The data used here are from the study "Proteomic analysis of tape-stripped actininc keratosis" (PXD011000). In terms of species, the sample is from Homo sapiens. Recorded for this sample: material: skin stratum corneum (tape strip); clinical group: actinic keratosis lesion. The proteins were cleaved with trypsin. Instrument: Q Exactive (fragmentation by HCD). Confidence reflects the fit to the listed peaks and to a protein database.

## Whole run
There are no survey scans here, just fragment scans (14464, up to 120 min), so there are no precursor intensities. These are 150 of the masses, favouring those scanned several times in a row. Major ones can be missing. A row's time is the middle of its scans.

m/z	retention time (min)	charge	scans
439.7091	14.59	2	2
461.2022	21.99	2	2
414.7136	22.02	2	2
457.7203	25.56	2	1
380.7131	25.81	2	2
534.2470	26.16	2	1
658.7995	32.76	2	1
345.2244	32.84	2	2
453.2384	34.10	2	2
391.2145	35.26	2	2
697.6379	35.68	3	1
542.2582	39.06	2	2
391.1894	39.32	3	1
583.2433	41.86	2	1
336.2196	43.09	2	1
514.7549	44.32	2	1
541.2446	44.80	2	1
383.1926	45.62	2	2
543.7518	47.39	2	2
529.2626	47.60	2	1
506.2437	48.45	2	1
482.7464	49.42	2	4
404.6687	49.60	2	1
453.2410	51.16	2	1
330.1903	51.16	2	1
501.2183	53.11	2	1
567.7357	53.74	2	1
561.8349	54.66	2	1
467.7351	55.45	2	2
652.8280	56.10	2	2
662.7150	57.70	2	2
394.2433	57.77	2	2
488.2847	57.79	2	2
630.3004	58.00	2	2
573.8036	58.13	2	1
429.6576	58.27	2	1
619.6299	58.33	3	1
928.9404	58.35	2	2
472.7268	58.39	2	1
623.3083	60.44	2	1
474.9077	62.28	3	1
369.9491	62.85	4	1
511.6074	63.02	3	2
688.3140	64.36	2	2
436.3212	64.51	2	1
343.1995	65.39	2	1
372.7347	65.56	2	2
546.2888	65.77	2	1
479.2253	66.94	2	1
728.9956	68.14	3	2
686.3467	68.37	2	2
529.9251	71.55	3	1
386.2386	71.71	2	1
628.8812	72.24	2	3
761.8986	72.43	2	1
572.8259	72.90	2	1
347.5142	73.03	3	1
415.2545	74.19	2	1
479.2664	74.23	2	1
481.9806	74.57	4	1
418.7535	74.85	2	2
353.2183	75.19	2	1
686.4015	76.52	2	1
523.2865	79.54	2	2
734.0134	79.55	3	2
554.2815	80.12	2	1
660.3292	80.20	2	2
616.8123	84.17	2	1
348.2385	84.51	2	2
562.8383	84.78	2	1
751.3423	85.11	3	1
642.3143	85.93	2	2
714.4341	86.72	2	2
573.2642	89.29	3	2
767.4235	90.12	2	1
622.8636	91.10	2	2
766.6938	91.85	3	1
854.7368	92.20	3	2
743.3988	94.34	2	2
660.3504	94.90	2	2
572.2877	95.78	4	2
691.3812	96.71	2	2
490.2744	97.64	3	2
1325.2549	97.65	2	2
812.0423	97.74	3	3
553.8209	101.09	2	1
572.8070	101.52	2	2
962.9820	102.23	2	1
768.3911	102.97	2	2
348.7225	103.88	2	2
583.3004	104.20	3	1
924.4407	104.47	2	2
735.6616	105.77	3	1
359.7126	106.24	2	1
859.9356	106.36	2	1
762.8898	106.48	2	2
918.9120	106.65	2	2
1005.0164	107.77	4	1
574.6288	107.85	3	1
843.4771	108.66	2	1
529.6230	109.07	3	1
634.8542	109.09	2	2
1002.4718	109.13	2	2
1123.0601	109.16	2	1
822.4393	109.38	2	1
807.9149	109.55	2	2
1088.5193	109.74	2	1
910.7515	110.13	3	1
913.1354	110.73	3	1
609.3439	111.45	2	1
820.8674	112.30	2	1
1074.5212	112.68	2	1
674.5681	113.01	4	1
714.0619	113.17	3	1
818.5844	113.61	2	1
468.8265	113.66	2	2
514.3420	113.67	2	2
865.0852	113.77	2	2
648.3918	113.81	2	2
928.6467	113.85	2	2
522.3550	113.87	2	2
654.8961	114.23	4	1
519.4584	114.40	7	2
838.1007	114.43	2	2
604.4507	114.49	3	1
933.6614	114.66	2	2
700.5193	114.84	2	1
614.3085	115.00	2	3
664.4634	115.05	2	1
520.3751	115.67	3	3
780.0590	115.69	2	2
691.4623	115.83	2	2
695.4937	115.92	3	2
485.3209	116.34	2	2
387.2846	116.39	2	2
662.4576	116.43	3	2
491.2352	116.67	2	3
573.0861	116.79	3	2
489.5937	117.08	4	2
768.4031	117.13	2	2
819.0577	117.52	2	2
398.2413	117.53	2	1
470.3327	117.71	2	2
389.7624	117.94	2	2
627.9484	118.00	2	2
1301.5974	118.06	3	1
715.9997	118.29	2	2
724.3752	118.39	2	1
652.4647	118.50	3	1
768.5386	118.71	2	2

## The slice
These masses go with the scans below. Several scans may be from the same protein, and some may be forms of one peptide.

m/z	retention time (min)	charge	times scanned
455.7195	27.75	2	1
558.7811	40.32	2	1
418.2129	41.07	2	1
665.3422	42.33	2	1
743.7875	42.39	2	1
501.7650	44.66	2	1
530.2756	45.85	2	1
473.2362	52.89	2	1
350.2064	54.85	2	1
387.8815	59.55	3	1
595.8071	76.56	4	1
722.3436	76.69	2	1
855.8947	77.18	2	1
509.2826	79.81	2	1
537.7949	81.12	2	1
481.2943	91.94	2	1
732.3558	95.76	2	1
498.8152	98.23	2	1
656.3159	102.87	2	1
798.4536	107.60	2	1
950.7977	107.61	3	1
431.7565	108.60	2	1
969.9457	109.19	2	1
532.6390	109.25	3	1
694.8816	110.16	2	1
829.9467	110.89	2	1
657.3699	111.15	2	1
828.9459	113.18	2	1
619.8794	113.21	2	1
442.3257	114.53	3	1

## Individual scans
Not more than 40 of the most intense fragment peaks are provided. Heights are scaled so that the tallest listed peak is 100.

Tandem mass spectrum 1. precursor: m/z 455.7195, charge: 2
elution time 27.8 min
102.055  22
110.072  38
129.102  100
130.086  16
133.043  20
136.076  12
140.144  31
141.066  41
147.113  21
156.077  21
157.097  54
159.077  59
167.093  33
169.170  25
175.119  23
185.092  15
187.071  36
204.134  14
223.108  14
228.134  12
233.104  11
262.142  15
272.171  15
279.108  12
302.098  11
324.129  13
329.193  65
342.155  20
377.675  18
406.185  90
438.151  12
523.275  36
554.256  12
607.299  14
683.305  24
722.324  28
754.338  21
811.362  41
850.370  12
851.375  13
Candidate: VGAC(+57.02)H(+57.02)GPR
Posterior probability: 0.90
Source protein: Proactivator polypeptide-like 1 (PSAPL1, Q6NUJ1)
Matched peaks: [(110.072, "H immonium"), (129.102, "a2"), (133.043, "C(cam) immonium"), (157.097, "b2"), (175.119, "y1"), (228.134, "b3"), (262.142, "y4^2"), (272.171, "y2"), (329.193, "y3"), (342.155, "y5^2"), (377.675, "y6^2"), (406.185, "y7^2"), (523.275, "y4"), (683.305, "y5"), (754.338, "y6"), (811.362, "y7")]

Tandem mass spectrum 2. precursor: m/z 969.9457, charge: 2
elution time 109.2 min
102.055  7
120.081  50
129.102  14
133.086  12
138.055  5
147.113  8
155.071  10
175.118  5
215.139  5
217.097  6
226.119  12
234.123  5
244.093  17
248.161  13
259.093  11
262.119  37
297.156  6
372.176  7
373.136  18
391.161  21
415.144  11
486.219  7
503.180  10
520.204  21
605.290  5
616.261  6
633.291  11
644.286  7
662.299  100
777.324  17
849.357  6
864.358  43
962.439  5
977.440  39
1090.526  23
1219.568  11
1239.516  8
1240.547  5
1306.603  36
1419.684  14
Candidate: FNEELSEILSDPSDDTK
Posterior probability: 0.99
Source protein: Desmoplakin (DSP, P15924)
Matched peaks: [(102.055, "E immonium"), (120.081, "F immonium"), (129.102, "y1-H2O"), (147.113, "y1"), (234.123, "a2"), (244.093, "internal NE"), (248.161, "y2"), (259.093, "internal EE"), (262.119, "b2"), (372.176, "internal EEL"), (373.136, "internal NEE"), (391.161, "b3"), (415.144, "internal DPSD"), (486.219, "internal NEEL"), (503.180, "b4-NH3"), (520.204, "b4"), (605.290, "a5"), (616.261, "b5-NH3"), (633.291, "b5"), (644.286, "y6-H2O"), (662.299, "y6"), (777.324, "y7"), (849.357, "b7"), (864.358, "y8"), (962.439, "b8"), (977.440, "y9"), (1090.526, "y10"), (1219.568, "y11"), (1306.603, "y12"), (1419.684, "y13")]

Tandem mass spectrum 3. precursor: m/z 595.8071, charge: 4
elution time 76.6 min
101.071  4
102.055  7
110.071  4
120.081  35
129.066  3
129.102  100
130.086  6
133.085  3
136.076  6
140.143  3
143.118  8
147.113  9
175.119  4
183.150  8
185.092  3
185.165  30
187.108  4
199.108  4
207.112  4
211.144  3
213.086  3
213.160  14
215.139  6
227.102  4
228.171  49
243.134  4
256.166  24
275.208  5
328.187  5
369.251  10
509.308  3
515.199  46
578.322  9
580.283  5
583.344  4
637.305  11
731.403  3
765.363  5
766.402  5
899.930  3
Candidate: (+57.02)-VVIVDPETNKEM(+15.99)SVQEAYKK
Posterior probability: 0.35
Source protein: Desmoplakin (DSP, P15924), if the peptide is right
Matched peaks: [(101.071, "Q immonium"), (102.055, "E immonium"), (129.102, "a1"), (130.086, "y1-NH3"), (136.076, "Y immonium"), (147.113, "y1"), (185.092, "internal DP-CO"), (185.165, "internal VI-CO"), (187.108, "internal SV"), (199.108, "internal PE-CO"), (213.086, "internal DP"), (213.160, "internal VI"), (227.102, "internal PE"), (228.171, "a2"), (256.166, "b2"), (275.208, "y2"), (328.187, "internal IVD"), (369.251, "b3"), (509.308, "y4"), (583.344, "b5"), (766.402, "y6")]

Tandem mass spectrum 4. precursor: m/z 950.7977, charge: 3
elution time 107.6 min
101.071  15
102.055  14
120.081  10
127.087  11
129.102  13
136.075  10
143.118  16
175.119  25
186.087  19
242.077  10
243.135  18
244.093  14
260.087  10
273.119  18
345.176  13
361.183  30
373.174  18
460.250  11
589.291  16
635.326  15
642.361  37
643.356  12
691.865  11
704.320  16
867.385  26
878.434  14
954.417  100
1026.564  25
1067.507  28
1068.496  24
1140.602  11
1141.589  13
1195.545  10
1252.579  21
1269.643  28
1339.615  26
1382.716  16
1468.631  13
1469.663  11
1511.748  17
Candidate: DSGILRPSTVNELESGQISYDEVGER
Posterior probability: 0.99
Source protein: Desmoplakin (DSP, P15924)
Matched peaks: [(101.071, "Q immonium"), (102.055, "E immonium"), (136.075, "Y immonium"), (175.119, "y1"), (186.087, "internal GQ"), (242.077, "b3-H2O"), (243.135, "internal EL"), (244.093, "internal NE"), (260.087, "b3"), (273.119, "internal SGQ"), (345.176, "a4"), (361.183, "y3"), (373.174, "b4"), (460.250, "y4"), (589.291, "y5"), (635.326, "b12^2"), (642.361, "b6"), (691.865, "b13^2"), (704.320, "y6"), (867.385, "y7"), (954.417, "y8"), (1026.564, "b10"), (1067.507, "y9"), (1140.602, "b11"), (1195.545, "y10"), (1252.579, "y11"), (1269.643, "b12"), (1339.615, "y12"), (1382.716, "b13"), (1468.631, "y13"), (1511.748, "b14")]

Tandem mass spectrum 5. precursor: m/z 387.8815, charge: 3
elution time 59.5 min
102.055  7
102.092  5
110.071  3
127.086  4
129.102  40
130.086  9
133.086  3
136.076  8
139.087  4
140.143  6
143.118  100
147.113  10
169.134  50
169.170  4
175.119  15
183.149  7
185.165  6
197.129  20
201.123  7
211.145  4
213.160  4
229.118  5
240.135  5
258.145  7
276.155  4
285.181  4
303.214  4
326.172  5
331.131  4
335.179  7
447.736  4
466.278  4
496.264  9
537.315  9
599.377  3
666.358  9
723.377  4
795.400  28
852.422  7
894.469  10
Candidate: no reliable match

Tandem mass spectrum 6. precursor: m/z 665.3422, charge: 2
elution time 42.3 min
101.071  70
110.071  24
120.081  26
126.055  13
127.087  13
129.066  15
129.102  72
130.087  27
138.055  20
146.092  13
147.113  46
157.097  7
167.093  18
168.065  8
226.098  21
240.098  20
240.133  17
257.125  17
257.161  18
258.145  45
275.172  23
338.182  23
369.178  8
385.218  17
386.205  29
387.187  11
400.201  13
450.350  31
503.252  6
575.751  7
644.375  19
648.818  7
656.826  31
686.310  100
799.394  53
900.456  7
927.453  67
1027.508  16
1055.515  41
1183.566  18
Candidate: (+57.02)-RVEEDIQQQK
Posterior probability: 0.35
Close rivals: RVEE(+57.02)DIQQQK, probability 0.20; RVE(+57.02)EDIQQQK, probability 0.10; RVEED(+57.02)IQQQK, probability 0.05
Source protein: Desmoplakin (DSP, P15924), if the peptide is right
Matched peaks (first sequence): [(101.071, "Q immonium"), (129.102, "y1-H2O"), (130.087, "y1-NH3"), (147.113, "y1"), (257.125, "internal QQ"), (257.161, "y2-H2O"), (258.145, "y2-NH3"), (275.172, "y2"), (385.218, "y3-H2O"), (386.205, "y3-NH3"), (400.201, "b6^2"), (644.375, "y5"), (656.826, "precursor-NH3^2"), (686.310, "b5"), (799.394, "b6"), (927.453, "b7"), (1055.515, "b8"), (1183.566, "b9")]

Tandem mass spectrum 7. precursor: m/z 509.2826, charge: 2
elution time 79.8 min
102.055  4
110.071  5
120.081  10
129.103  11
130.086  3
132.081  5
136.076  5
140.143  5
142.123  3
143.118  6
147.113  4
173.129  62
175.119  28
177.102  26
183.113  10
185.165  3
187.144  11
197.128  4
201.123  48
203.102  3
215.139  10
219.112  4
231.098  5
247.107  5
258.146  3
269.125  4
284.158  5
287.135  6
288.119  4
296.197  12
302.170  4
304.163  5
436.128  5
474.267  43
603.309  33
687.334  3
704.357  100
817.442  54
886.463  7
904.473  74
Candidate: ISITEGIER
Posterior probability: 0.99
Source protein: Desmoplakin (DSP, P15924)
Matched peaks: [(102.055, "E immonium"), (173.129, "a2"), (175.119, "y1"), (183.113, "b2-H2O"), (187.144, "internal IT-CO"), (197.128, "internal IT-H2O"), (201.123, "b2"), (203.102, "internal TE-CO"), (215.139, "internal IT"), (231.098, "internal TE"), (284.158, "internal SIT-H2O"), (287.135, "y2-NH3"), (288.119, "internal TEG"), (296.197, "b3-H2O"), (302.170, "internal SIT"), (304.163, "y2"), (474.267, "y4"), (603.309, "y5"), (687.334, "y6-NH3"), (704.357, "y6"), (817.442, "y7"), (886.463, "y8-H2O"), (904.473, "y8")]

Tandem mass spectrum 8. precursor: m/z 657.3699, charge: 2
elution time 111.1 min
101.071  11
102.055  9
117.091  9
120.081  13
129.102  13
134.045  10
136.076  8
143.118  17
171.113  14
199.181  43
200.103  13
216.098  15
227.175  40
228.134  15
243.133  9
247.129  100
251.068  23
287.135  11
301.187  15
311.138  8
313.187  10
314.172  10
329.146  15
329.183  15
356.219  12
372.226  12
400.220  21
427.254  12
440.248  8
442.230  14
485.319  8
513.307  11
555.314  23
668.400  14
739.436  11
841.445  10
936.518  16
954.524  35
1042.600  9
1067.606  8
Candidate: LLEAQIATGGIID
Posterior probability: 0.99
Source protein: Desmoplakin (DSP, P15924) (or a close relative)
Matched peaks: [(101.071, "Q immonium"), (102.055, "E immonium"), (134.045, "y1"), (143.118, "internal GI-CO"), (171.113, "internal GI"), (199.181, "a2"), (200.103, "internal AQ"), (216.098, "internal TGG"), (227.175, "b2"), (228.134, "internal GGI"), (243.133, "internal LE"), (247.129, "y2"), (287.135, "internal ATGG"), (311.138, "internal EAQ-H2O"), (313.187, "internal AQI"), (314.172, "internal LEA"), (329.146, "internal EAQ"), (329.183, "internal TGGI"), (356.219, "b3"), (427.254, "b4"), (442.230, "internal LEAQ"), (555.314, "b5"), (668.400, "b6"), (739.436, "b7"), (936.518, "b10-H2O"), (954.524, "b10"), (1067.606, "b11")]

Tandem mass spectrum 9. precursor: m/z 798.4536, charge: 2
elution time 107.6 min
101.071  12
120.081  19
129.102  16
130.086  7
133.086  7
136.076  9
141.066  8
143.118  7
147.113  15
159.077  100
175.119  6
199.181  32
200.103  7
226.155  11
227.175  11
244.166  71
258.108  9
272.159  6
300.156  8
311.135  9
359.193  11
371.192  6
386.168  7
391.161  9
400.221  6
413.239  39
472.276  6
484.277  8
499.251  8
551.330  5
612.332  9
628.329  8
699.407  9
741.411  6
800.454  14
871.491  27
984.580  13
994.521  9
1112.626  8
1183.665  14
Candidate: (+57.02)-LLEAQIATGGIIDPK
Posterior probability: 0.50
Close rivals: LLE(+57.02)AQIATGGIIDPK, probability 0.40
Source protein: Desmoplakin (DSP, P15924)
Matched peaks (first sequence): [(101.071, "Q immonium"), (129.102, "y1-H2O"), (130.086, "y1-NH3"), (141.066, "internal TG-H2O"), (143.118, "a1"), (147.113, "y1"), (159.077, "internal TG"), (199.181, "internal II-CO"), (200.103, "internal AQ"), (226.155, "y2-H2O"), (227.175, "internal II"), (244.166, "y2"), (359.193, "y3"), (413.239, "b3"), (472.276, "y4"), (484.277, "b4"), (612.332, "b5"), (699.407, "y7"), (800.454, "y8"), (871.491, "y9"), (984.580, "y10"), (994.521, "b10-NH3"), (1112.626, "y11"), (1183.665, "y12")]

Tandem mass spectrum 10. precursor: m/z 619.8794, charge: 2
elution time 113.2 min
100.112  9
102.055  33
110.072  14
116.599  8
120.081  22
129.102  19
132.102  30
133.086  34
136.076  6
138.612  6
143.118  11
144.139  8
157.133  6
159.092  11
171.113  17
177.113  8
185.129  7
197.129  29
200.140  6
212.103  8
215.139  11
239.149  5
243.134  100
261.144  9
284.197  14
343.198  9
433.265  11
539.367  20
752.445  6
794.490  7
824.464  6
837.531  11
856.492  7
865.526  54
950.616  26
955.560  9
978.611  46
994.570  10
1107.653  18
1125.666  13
Candidate: IGLVRPGTALEL
Posterior probability: 0.99
Source protein: Desmoplakin (DSP, P15924)
Matched peaks: [(102.055, "E immonium"), (132.102, "y1"), (143.118, "a2"), (157.133, "internal AL-CO"), (171.113, "b2"), (185.129, "internal AL"), (243.134, "y2-H2O"), (261.144, "y2"), (284.197, "b3"), (343.198, "internal GTAL"), (433.265, "b9^2"), (539.367, "b5"), (794.490, "b8"), (837.531, "a9"), (856.492, "y8"), (865.526, "b9"), (950.616, "a10"), (955.560, "y9"), (978.611, "b10"), (1107.653, "b11"), (1125.666, "y11")]

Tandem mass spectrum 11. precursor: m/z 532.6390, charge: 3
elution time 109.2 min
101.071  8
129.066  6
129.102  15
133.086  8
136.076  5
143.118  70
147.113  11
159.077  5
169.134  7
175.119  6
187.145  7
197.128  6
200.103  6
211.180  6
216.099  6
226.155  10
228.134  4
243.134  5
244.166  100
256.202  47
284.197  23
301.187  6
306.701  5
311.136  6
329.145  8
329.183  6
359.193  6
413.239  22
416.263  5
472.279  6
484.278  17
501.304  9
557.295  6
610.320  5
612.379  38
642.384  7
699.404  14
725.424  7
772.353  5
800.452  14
Candidate: (+57.02)-LLEAQIATGGIIDPK
Posterior probability: 0.75
Source protein: Desmoplakin (DSP, P15924), if the peptide is right
Matched peaks: [(101.071, "Q immonium"), (129.102, "y1-H2O"), (143.118, "a1"), (147.113, "y1"), (159.077, "internal TG"), (200.103, "internal AQ"), (216.099, "internal TGG"), (226.155, "y2-H2O"), (228.134, "internal GGI"), (243.134, "internal LE"), (244.166, "y2"), (256.202, "a2"), (284.197, "b2"), (311.136, "internal EAQ-H2O"), (329.145, "internal EAQ"), (329.183, "internal TGGI"), (359.193, "y3"), (413.239, "b3"), (472.279, "y4"), (484.278, "b4"), (642.384, "y6"), (699.404, "y7"), (725.424, "b6"), (800.452, "y8")]

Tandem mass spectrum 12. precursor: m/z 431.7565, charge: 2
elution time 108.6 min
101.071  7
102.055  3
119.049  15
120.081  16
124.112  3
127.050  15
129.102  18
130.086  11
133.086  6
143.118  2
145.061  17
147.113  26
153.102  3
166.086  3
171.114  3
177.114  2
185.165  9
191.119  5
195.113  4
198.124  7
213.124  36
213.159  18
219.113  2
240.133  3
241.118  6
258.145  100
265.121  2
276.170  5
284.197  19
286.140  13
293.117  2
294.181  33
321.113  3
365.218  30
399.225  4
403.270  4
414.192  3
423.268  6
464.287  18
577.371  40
Candidate: (+57.02)-DILVAFK
Posterior probability: 0.65
Close rivals: D(+57.02)ILVAFK, probability 0.05
Source protein: Proactivator polypeptide-like 1 (PSAPL1, Q6NUJ1), if the peptide is right
Matched peaks (first sequence): [(120.081, "F immonium"), (129.102, "y1-H2O"), (130.086, "y1-NH3"), (143.118, "internal VA-CO"), (145.061, "a1"), (147.113, "y1"), (171.114, "internal VA"), (185.165, "internal LV-CO"), (191.119, "internal AF-CO"), (213.159, "internal LV"), (219.113, "internal AF"), (258.145, "a2"), (276.170, "y2-H2O"), (284.197, "internal LVA"), (286.140, "b2"), (294.181, "y2"), (365.218, "y3"), (399.225, "b3"), (464.287, "y4"), (577.371, "y5")]

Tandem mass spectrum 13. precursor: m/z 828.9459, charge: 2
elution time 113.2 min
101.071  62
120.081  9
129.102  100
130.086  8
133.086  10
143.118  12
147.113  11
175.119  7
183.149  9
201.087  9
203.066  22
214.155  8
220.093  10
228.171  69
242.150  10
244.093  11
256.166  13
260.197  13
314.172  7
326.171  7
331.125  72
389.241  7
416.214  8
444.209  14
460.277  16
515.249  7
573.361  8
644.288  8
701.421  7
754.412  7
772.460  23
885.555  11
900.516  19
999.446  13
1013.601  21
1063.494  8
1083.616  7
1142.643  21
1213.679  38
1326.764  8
Candidate: SDQIAELQAQIAELK
Posterior probability: 0.99
Source protein: Myosin-9 (MYH9, P35579)
Matched peaks: [(101.071, "Q immonium"), (129.102, "y1-H2O"), (130.086, "y1-NH3"), (147.113, "y1"), (201.087, "internal AE"), (203.066, "b2"), (214.155, "internal QI-CO"), (242.150, "internal QI"), (244.093, "internal DQ"), (260.197, "y2"), (314.172, "internal IAE"), (331.125, "b3"), (389.241, "y3"), (416.214, "a4"), (444.209, "b4"), (460.277, "y4"), (515.249, "b5"), (573.361, "y5"), (644.288, "b6"), (701.421, "y6"), (772.460, "y7"), (900.516, "y8"), (1013.601, "y9"), (1142.643, "y10"), (1213.679, "y11"), (1326.764, "y12")]

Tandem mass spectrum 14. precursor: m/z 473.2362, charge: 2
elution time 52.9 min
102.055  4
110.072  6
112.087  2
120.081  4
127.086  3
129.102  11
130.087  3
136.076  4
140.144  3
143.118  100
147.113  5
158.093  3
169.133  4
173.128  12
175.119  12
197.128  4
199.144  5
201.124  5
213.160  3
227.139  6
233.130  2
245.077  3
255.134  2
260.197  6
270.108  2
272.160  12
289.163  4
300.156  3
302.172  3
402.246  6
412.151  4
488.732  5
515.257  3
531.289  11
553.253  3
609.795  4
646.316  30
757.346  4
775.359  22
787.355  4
Candidate: (+57.02)-LEDELNR
Posterior probability: 0.85
Source protein: Desmoplakin (DSP, P15924) (or a close relative)
Matched peaks: [(102.055, "E immonium"), (112.087, "R-NH3 immonium"), (143.118, "a1"), (158.093, "y1-NH3"), (175.119, "y1"), (245.077, "internal ED"), (272.160, "a2"), (289.163, "y2"), (300.156, "b2"), (402.246, "y3"), (531.289, "y4"), (646.316, "y5"), (757.346, "y6-H2O"), (775.359, "y6")]

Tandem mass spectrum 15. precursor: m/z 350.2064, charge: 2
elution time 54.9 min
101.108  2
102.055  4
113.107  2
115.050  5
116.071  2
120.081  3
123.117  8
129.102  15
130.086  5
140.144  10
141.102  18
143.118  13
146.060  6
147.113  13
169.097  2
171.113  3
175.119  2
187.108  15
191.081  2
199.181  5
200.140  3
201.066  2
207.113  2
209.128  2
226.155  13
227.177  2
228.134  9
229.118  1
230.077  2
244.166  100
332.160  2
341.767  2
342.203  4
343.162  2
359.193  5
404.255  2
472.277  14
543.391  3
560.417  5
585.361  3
Candidate: GGIIDPK
Posterior probability: 0.99
Source protein: Desmoplakin (DSP, P15924) (or a close relative)
Matched peaks: [(101.108, "K immonium"), (115.050, "b2"), (129.102, "y1-H2O"), (130.086, "y1-NH3"), (143.118, "internal GI-CO"), (147.113, "y1"), (171.113, "internal GI"), (199.181, "internal II-CO"), (200.140, "a3"), (226.155, "y2-H2O"), (227.177, "internal II"), (228.134, "b3"), (229.118, "internal ID"), (244.166, "y2"), (342.203, "internal IID"), (359.193, "y3"), (472.277, "y4"), (585.361, "y5")]

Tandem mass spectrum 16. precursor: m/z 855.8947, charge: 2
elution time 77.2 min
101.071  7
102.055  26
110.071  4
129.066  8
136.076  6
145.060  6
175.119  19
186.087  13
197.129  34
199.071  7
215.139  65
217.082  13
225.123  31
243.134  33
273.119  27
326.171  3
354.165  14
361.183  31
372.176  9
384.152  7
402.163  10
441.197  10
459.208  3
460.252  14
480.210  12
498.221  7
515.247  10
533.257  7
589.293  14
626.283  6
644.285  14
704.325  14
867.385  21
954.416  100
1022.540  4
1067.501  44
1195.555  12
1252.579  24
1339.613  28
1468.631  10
Against scan 4, the neutral mass is about 1139.60 Da lighter. The peaks in common include that scan's y5, y6, y7, y8, y9, y10, y11 and y12.
Candidate: ELESGQISYDEVGER
Posterior probability: 0.99
Source protein: Desmoplakin (DSP, P15924)
Matched peaks: [(101.071, "Q immonium"), (102.055, "a1"), (136.076, "Y immonium"), (145.060, "internal SG"), (175.119, "y1"), (186.087, "internal GQ"), (199.071, "internal ES-H2O"), (215.139, "a2"), (217.082, "internal ES"), (225.123, "b2-H2O"), (243.134, "b2"), (273.119, "internal SGQ"), (354.165, "b3-H2O"), (361.183, "y3"), (372.176, "b3"), (402.163, "internal ESGQ"), (441.197, "b4-H2O"), (459.208, "b4"), (460.252, "y4"), (498.221, "b5-H2O"), (589.293, "y5"), (626.283, "b6-H2O"), (644.285, "b6"), (704.325, "y6"), (867.385, "y7"), (954.416, "y8"), (1067.501, "y9"), (1195.555, "y10"), (1252.579, "y11"), (1339.613, "y12")]

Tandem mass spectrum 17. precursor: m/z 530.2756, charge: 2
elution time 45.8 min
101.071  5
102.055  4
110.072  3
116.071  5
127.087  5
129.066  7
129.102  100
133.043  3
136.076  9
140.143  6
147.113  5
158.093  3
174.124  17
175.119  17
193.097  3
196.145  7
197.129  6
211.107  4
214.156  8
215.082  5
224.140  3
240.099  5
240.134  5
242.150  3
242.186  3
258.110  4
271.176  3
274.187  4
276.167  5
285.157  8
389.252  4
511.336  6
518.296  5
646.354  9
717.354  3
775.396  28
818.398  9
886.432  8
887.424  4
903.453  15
Candidate: (+57.02)-VQEQELTR
Posterior probability: 0.90
Source protein: Desmoplakin (DSP, P15924)
Matched peaks: [(101.071, "Q immonium"), (102.055, "E immonium"), (129.102, "a1"), (158.093, "y1-NH3"), (175.119, "y1"), (240.099, "internal QE-H2O"), (258.110, "internal QE"), (276.167, "y2"), (285.157, "b2"), (389.252, "y3"), (518.296, "y4"), (646.354, "y5"), (775.396, "y6"), (886.432, "y7-NH3"), (903.453, "y7")]

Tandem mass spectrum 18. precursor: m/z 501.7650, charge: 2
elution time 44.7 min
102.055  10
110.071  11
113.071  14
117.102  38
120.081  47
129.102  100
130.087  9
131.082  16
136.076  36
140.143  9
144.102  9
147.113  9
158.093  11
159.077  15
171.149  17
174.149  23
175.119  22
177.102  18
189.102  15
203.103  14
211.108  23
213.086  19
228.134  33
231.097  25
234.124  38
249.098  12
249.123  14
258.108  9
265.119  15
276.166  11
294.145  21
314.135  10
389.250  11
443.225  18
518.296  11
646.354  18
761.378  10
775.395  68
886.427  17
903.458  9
Relative to scan 17, the neutral mass is about 57.02 Da lighter. Recurring here: scan 17's y1, y2, y3, y4, y5, y6 and y7. Moved by the same mass: that scan's b2 to 228.134.
Candidate: VQEQELTR
Posterior probability: 0.99
Source protein: Desmoplakin (DSP, P15924)
Matched peaks: [(102.055, "E immonium"), (158.093, "y1-NH3"), (175.119, "y1"), (211.108, "b2-NH3"), (228.134, "b2"), (276.166, "y2"), (389.250, "y3"), (443.225, "y7-H2O^2"), (518.296, "y4"), (646.354, "y5"), (775.395, "y6"), (886.427, "y7-NH3"), (903.458, "y7")]

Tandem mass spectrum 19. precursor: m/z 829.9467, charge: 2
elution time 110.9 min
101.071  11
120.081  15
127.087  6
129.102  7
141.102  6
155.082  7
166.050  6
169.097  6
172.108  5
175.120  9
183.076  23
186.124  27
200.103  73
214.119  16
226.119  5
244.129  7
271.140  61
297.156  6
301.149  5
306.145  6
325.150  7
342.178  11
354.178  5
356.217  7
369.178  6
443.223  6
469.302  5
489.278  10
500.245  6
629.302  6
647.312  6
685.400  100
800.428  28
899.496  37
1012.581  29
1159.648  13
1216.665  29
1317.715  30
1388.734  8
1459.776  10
Candidate: AQAATGFIVDPVSNLR
Posterior probability: 0.99
Source protein: Desmoplakin (DSP, P15924)
Matched peaks: [(101.071, "Q immonium"), (120.081, "F immonium"), (172.108, "a2"), (175.120, "y1"), (183.076, "b2-NH3"), (200.103, "b2"), (226.119, "internal AAT-H2O"), (244.129, "internal AAT"), (271.140, "b3"), (301.149, "internal VSN"), (306.145, "internal TGF"), (325.150, "b4-NH3"), (342.178, "b4"), (443.223, "b5"), (489.278, "y4"), (500.245, "b6"), (629.302, "b7-H2O"), (647.312, "b7"), (685.400, "y6"), (800.428, "y7"), (899.496, "y8"), (1012.581, "y9"), (1159.648, "y10"), (1216.665, "y11"), (1317.715, "y12")]

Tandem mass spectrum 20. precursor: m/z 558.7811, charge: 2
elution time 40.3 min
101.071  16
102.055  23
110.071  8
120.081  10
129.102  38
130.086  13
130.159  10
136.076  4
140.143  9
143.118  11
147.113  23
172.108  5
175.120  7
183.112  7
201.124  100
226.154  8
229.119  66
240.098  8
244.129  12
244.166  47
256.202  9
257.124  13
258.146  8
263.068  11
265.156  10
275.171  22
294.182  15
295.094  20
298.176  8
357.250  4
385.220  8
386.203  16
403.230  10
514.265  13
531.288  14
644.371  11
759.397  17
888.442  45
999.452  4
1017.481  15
Candidate: VEEDIQQQK
Posterior probability: 0.99
Source protein: Desmoplakin (DSP, P15924)
Matched peaks: [(101.071, "Q immonium"), (102.055, "E immonium"), (129.102, "y1-H2O"), (130.086, "y1-NH3"), (147.113, "y1"), (201.124, "a2"), (229.119, "b2"), (257.124, "internal QQ"), (258.146, "y2-NH3"), (275.171, "y2"), (385.220, "y3-H2O"), (386.203, "y3-NH3"), (403.230, "y3"), (514.265, "y4-NH3"), (531.288, "y4"), (644.371, "y5"), (759.397, "y6"), (888.442, "y7"), (1017.481, "y8")]

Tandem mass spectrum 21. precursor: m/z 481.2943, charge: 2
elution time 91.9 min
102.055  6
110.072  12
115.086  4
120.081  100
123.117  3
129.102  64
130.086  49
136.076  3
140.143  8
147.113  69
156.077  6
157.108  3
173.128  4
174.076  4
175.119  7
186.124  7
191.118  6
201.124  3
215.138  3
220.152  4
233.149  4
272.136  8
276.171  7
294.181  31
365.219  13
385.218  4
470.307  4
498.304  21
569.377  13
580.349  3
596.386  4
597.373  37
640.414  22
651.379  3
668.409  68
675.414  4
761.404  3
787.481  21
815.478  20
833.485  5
Candidate: RDILVAFK
Posterior probability: 0.99
Source protein: Proactivator polypeptide-like 1 (PSAPL1, Q6NUJ1)
Matched peaks: [(120.081, "F immonium"), (129.102, "y1-H2O"), (130.086, "y1-NH3"), (147.113, "y1"), (272.136, "b2"), (276.171, "y2-H2O"), (294.181, "y2"), (365.219, "y3"), (385.218, "b3"), (470.307, "a4"), (498.304, "b4"), (569.377, "a5"), (580.349, "b5-NH3"), (597.373, "b5"), (640.414, "a6"), (651.379, "b6-NH3"), (668.409, "b6"), (787.481, "a7"), (815.478, "b7")]

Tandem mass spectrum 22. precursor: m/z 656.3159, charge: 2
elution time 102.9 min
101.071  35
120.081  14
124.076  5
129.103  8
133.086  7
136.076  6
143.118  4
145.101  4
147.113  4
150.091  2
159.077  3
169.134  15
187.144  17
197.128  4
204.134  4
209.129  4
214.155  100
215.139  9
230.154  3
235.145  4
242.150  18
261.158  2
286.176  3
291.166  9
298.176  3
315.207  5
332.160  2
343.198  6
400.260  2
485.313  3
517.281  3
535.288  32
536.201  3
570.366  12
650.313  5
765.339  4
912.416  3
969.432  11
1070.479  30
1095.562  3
Candidate: (+57.02)-AITGFDDPFSGK
Posterior probability: 0.70
Source protein: Desmoplakin (DSP, P15924), if the peptide is right
Matched peaks: [(101.071, "a1"), (120.081, "F immonium"), (129.103, "y1-H2O"), (147.113, "y1"), (159.077, "internal TG"), (187.144, "internal IT-CO"), (197.128, "internal IT-H2O"), (204.134, "y2"), (214.155, "a2"), (215.139, "internal IT"), (242.150, "b2"), (291.166, "y3"), (332.160, "internal PFS"), (343.198, "b3"), (517.281, "y5-H2O"), (535.288, "y5"), (650.313, "y6"), (765.339, "y7"), (912.416, "y8"), (969.432, "y9"), (1070.479, "y10")]

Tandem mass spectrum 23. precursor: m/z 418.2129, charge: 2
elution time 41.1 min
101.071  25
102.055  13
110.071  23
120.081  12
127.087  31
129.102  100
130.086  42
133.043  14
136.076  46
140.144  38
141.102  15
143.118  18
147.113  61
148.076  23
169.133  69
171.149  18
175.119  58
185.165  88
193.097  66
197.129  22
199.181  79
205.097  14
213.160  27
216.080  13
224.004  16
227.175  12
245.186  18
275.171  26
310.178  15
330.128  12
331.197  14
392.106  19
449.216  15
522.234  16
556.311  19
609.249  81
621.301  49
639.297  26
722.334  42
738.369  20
Candidate: PVEEAYK
Posterior probability: 0.95
Source protein: Desmoplakin (DSP, P15924)
Matched peaks: [(102.055, "E immonium"), (129.102, "y1-H2O"), (130.086, "y1-NH3"), (136.076, "Y immonium"), (147.113, "y1"), (169.133, "a2"), (197.129, "b2"), (310.178, "y2"), (330.128, "internal EEA"), (639.297, "y5"), (738.369, "y6")]

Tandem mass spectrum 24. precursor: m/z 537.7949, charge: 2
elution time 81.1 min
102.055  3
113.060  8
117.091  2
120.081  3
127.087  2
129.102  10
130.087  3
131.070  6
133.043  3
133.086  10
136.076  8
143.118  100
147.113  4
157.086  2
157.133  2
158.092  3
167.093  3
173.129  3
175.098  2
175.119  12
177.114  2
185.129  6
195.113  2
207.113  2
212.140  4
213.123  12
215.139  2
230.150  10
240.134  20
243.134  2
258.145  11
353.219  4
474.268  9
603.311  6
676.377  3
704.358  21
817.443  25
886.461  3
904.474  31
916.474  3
Against scan 7, the neutral mass is about 57.02 Da heavier. Recurring here: that scan's y1, y4, y5, y6, y7 and y8. Moved by the same mass: scan 7's b2 to 258.145.
Candidate: (+57.02)-ISITEGIER
Posterior probability: 0.85
Source protein: Desmoplakin (DSP, P15924)
Matched peaks: [(102.055, "E immonium"), (143.118, "a1"), (158.092, "y1-NH3"), (175.119, "y1"), (215.139, "internal IT"), (230.150, "a2"), (240.134, "b2-H2O"), (243.134, "internal IE"), (258.145, "b2"), (353.219, "b3-H2O"), (474.268, "y4"), (603.311, "y5"), (704.358, "y6"), (817.443, "y7"), (886.461, "y8-H2O"), (904.474, "y8")]

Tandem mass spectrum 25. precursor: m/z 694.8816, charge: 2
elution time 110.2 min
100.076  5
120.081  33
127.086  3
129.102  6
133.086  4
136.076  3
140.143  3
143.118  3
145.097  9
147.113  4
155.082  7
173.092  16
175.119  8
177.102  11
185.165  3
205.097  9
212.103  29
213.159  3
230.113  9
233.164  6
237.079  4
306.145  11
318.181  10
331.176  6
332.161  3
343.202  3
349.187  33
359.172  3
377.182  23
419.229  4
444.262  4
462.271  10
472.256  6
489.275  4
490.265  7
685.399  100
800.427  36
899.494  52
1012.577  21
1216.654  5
Compared with scan 19, this peptide measures about 270.13 Da lighter. Shared peaks include that scan's y1, y4, y6, y7, y8 and y9. Shifted by that mass: that scan's b5 to 173.092 (b2 here), b6 to 230.113 (b3 here), b7 to 377.182 (b4 here).
Candidate: ATGFIVDPVSNLR
Posterior probability: 0.99
Source protein: Desmoplakin (DSP, P15924)
Matched peaks: [(120.081, "F immonium"), (145.097, "a2"), (155.082, "b2-H2O"), (173.092, "b2"), (175.119, "y1"), (177.102, "internal GF-CO"), (185.165, "internal IV-CO"), (205.097, "internal GF"), (212.103, "b3-H2O"), (213.159, "internal IV"), (230.113, "b3"), (306.145, "internal TGF"), (318.181, "internal GFI"), (343.202, "y6^2"), (349.187, "a4"), (359.172, "b4-H2O"), (377.182, "b4"), (419.229, "internal TGFI"), (462.271, "a5"), (472.256, "b5-H2O"), (489.275, "y4"), (490.265, "b5"), (685.399, "y6"), (800.427, "y7"), (899.494, "y8"), (1012.577, "y9")]

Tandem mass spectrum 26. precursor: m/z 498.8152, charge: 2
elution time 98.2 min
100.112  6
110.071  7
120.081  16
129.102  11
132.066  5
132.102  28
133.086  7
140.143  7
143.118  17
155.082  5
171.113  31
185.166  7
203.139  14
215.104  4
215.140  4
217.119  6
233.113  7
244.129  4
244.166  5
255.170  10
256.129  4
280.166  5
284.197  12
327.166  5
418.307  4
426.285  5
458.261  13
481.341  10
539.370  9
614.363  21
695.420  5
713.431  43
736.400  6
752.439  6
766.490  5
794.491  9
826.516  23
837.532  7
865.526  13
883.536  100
Relative to scan 10, the neutral mass is about 242.13 Da lighter. Shared peaks include that scan's b2, b3, b5, b8, b9 and y1. Moved by the same mass: that scan's y8 to 614.363 (y6 here), y9 to 713.431 (y7 here), y11 to 883.536 (y9 here).
Candidate: IGLVRPGTAL
Posterior probability: 0.99
Source protein: Desmoplakin (DSP, P15924)
Matched peaks: [(132.102, "y1"), (143.118, "a2"), (155.082, "internal PG"), (171.113, "b2"), (203.139, "y2"), (256.129, "internal PGT"), (284.197, "b3"), (327.166, "internal PGTA"), (426.285, "internal GLVR"), (458.261, "y5"), (539.370, "b5"), (614.363, "y6"), (695.420, "y7-H2O"), (713.431, "y7"), (766.490, "a8"), (794.491, "b8"), (826.516, "y8"), (837.532, "a9"), (865.526, "b9"), (883.536, "y9")]

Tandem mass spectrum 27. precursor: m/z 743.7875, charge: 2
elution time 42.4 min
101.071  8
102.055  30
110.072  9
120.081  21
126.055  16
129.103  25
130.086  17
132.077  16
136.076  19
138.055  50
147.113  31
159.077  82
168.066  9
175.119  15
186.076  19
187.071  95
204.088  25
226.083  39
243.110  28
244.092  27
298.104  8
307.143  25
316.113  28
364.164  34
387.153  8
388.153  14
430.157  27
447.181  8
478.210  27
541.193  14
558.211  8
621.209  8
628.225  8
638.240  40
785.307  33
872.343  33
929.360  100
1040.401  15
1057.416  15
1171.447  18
Candidate: DAENQGSFC(+57.02)NGC(+57.02)K
Posterior probability: 0.99
Source protein: Proactivator polypeptide-like 1 (PSAPL1, Q6NUJ1)
Matched peaks: [(101.071, "Q immonium"), (102.055, "E immonium"), (120.081, "F immonium"), (129.103, "y1-H2O"), (130.086, "y1-NH3"), (147.113, "y1"), (159.077, "a2"), (187.071, "b2"), (226.083, "internal EN-H2O"), (243.110, "internal NQ"), (244.092, "internal EN"), (298.104, "b3-H2O"), (307.143, "y2"), (316.113, "b3"), (364.164, "y3"), (430.157, "b4"), (478.210, "y4"), (541.193, "b5-NH3"), (558.211, "b5"), (621.209, "y5-NH3"), (638.240, "y5"), (785.307, "y6"), (872.343, "y7"), (929.360, "y8"), (1040.401, "y9-NH3"), (1057.416, "y9"), (1171.447, "y10")]

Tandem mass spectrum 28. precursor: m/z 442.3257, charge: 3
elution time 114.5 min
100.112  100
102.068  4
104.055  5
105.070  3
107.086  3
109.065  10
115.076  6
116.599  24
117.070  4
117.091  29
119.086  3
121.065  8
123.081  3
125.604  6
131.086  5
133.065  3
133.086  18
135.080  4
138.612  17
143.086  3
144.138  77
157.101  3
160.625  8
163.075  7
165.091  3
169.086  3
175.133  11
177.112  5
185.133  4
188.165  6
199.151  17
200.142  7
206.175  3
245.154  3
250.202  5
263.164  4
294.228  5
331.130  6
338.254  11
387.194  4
Candidate: none found

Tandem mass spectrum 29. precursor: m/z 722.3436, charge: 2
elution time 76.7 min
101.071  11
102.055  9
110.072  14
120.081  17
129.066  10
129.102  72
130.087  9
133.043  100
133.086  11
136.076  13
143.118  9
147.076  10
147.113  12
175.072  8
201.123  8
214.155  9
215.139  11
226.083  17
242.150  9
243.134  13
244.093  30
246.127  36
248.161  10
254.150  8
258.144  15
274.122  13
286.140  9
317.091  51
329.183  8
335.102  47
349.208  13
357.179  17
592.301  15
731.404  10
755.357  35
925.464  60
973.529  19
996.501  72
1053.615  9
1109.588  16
Candidate: SSC(+57.02)IAGIYNETTK
Posterior probability: 0.99
Source protein: Desmoplakin (DSP, P15924)
Matched peaks: [(101.071, "internal AG-CO"), (102.055, "E immonium"), (129.066, "internal AG"), (129.102, "y1-H2O"), (130.087, "y1-NH3"), (133.043, "C(cam) immonium"), (136.076, "Y immonium"), (147.076, "a2"), (147.113, "y1"), (175.072, "b2"), (226.083, "internal NE-H2O"), (242.150, "internal IAG"), (244.093, "internal NE"), (246.127, "internal C(+57.02)I-CO"), (248.161, "y2"), (274.122, "internal C(+57.02)I"), (317.091, "b3-H2O"), (335.102, "b3"), (349.208, "y3"), (755.357, "y6"), (925.464, "y8"), (996.501, "y9"), (1109.588, "y10")]

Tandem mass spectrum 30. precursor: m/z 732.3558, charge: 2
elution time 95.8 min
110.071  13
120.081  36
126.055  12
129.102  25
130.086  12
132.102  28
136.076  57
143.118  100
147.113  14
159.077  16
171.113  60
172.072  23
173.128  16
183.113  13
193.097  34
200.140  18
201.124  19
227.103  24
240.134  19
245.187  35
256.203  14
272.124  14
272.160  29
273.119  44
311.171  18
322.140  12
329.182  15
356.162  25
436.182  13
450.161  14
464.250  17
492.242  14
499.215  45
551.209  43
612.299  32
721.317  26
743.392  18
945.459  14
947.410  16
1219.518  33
Candidate: AVTGYNDPETGNII
Posterior probability: 0.99
Source protein: Desmoplakin (DSP, P15924)
Matched peaks: [(132.102, "y1"), (136.076, "Y immonium"), (143.118, "a2"), (159.077, "internal TG"), (171.113, "b2"), (172.072, "internal GN"), (173.128, "internal VT-CO"), (183.113, "internal VT-H2O"), (201.124, "internal VT"), (227.103, "internal PE"), (245.187, "y2"), (272.160, "b3"), (273.119, "internal TGN"), (311.171, "b4-H2O"), (322.140, "internal TGY"), (329.182, "b4"), (436.182, "internal TGYN"), (450.161, "internal GYND"), (464.250, "a5"), (492.242, "b5"), (499.215, "internal PETGN"), (612.299, "internal PETGNI"), (721.317, "b7"), (743.392, "y7"), (947.410, "b9"), (1219.518, "b12")]

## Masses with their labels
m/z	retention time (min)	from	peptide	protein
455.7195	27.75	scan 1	VGAC(+57.02)H(+57.02)GPR	PSAPL1
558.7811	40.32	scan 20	VEEDIQQQK	DSP
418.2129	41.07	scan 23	PVEEAYK	DSP
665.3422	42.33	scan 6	(+57.02)-RVEEDIQQQK (only a guess)	DSP, if the peptide is right
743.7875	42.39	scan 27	DAENQGSFC(+57.02)NGC(+57.02)K	PSAPL1
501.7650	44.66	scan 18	VQEQELTR	DSP
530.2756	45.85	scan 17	(+57.02)-VQEQELTR	DSP
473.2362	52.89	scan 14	(+57.02)-LEDELNR	DSP (or a close relative)
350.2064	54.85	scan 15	GGIIDPK	DSP (or a close relative)
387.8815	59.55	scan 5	unknown	-
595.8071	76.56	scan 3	(+57.02)-VVIVDPETNKEM(+15.99)SVQEAYKK (only a guess)	DSP, if the peptide is right
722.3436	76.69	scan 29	SSC(+57.02)IAGIYNETTK	DSP
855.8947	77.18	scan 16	ELESGQISYDEVGER	DSP
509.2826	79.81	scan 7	ISITEGIER	DSP
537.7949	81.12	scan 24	(+57.02)-ISITEGIER	DSP
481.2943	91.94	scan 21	RDILVAFK	PSAPL1
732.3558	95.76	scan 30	AVTGYNDPETGNII	DSP
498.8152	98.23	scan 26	IGLVRPGTAL	DSP
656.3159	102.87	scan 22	(+57.02)-AITGFDDPFSGK (uncertain)	DSP, if the peptide is right
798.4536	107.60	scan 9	(+57.02)-LLEAQIATGGIIDPK (site uncertain)	DSP
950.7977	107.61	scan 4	DSGILRPSTVNELESGQISYDEVGER	DSP
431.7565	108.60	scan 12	(+57.02)-DILVAFK (uncertain)	PSAPL1, if the peptide is right
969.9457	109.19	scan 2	FNEELSEILSDPSDDTK	DSP
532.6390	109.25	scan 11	(+57.02)-LLEAQIATGGIIDPK (uncertain)	DSP, if the peptide is right
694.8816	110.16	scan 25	ATGFIVDPVSNLR	DSP
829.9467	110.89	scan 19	AQAATGFIVDPVSNLR	DSP
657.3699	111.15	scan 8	LLEAQIATGGIID	DSP (or a close relative)
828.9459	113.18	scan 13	SDQIAELQAQIAELK	MYH9
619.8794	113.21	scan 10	IGLVRPGTALEL	DSP
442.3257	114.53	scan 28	unknown	-

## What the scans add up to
- Scans 1, 21 and 27: 3 peptides of Proactivator polypeptide-like 1 (PSAPL1, Q6NUJ1). These scans cover residues 388-400, 417-424 and 466-473 of its 521 residues. Scan 12 may belong here too.
- Scans 2, 4, 7, 8, 9, 10, 14, 15, 16, 17, 18, 19, 20, 23, 24, 25, 26, 29 and 30: 17 peptides of Desmoplakin (DSP, P15924). These scans cover residues 1426-1434, 1530-1537, 1832-1838, 2224-2249, 2257-2269, 2280-2291, 2294-2309, 2311-2317, 2335-2348, 2367-2381, 2397-2413 and 2631-2639 of its 2871 residues. 3 of the peptides could also come from a close relative. Scans 3, 6, 11 and 22 may belong here too.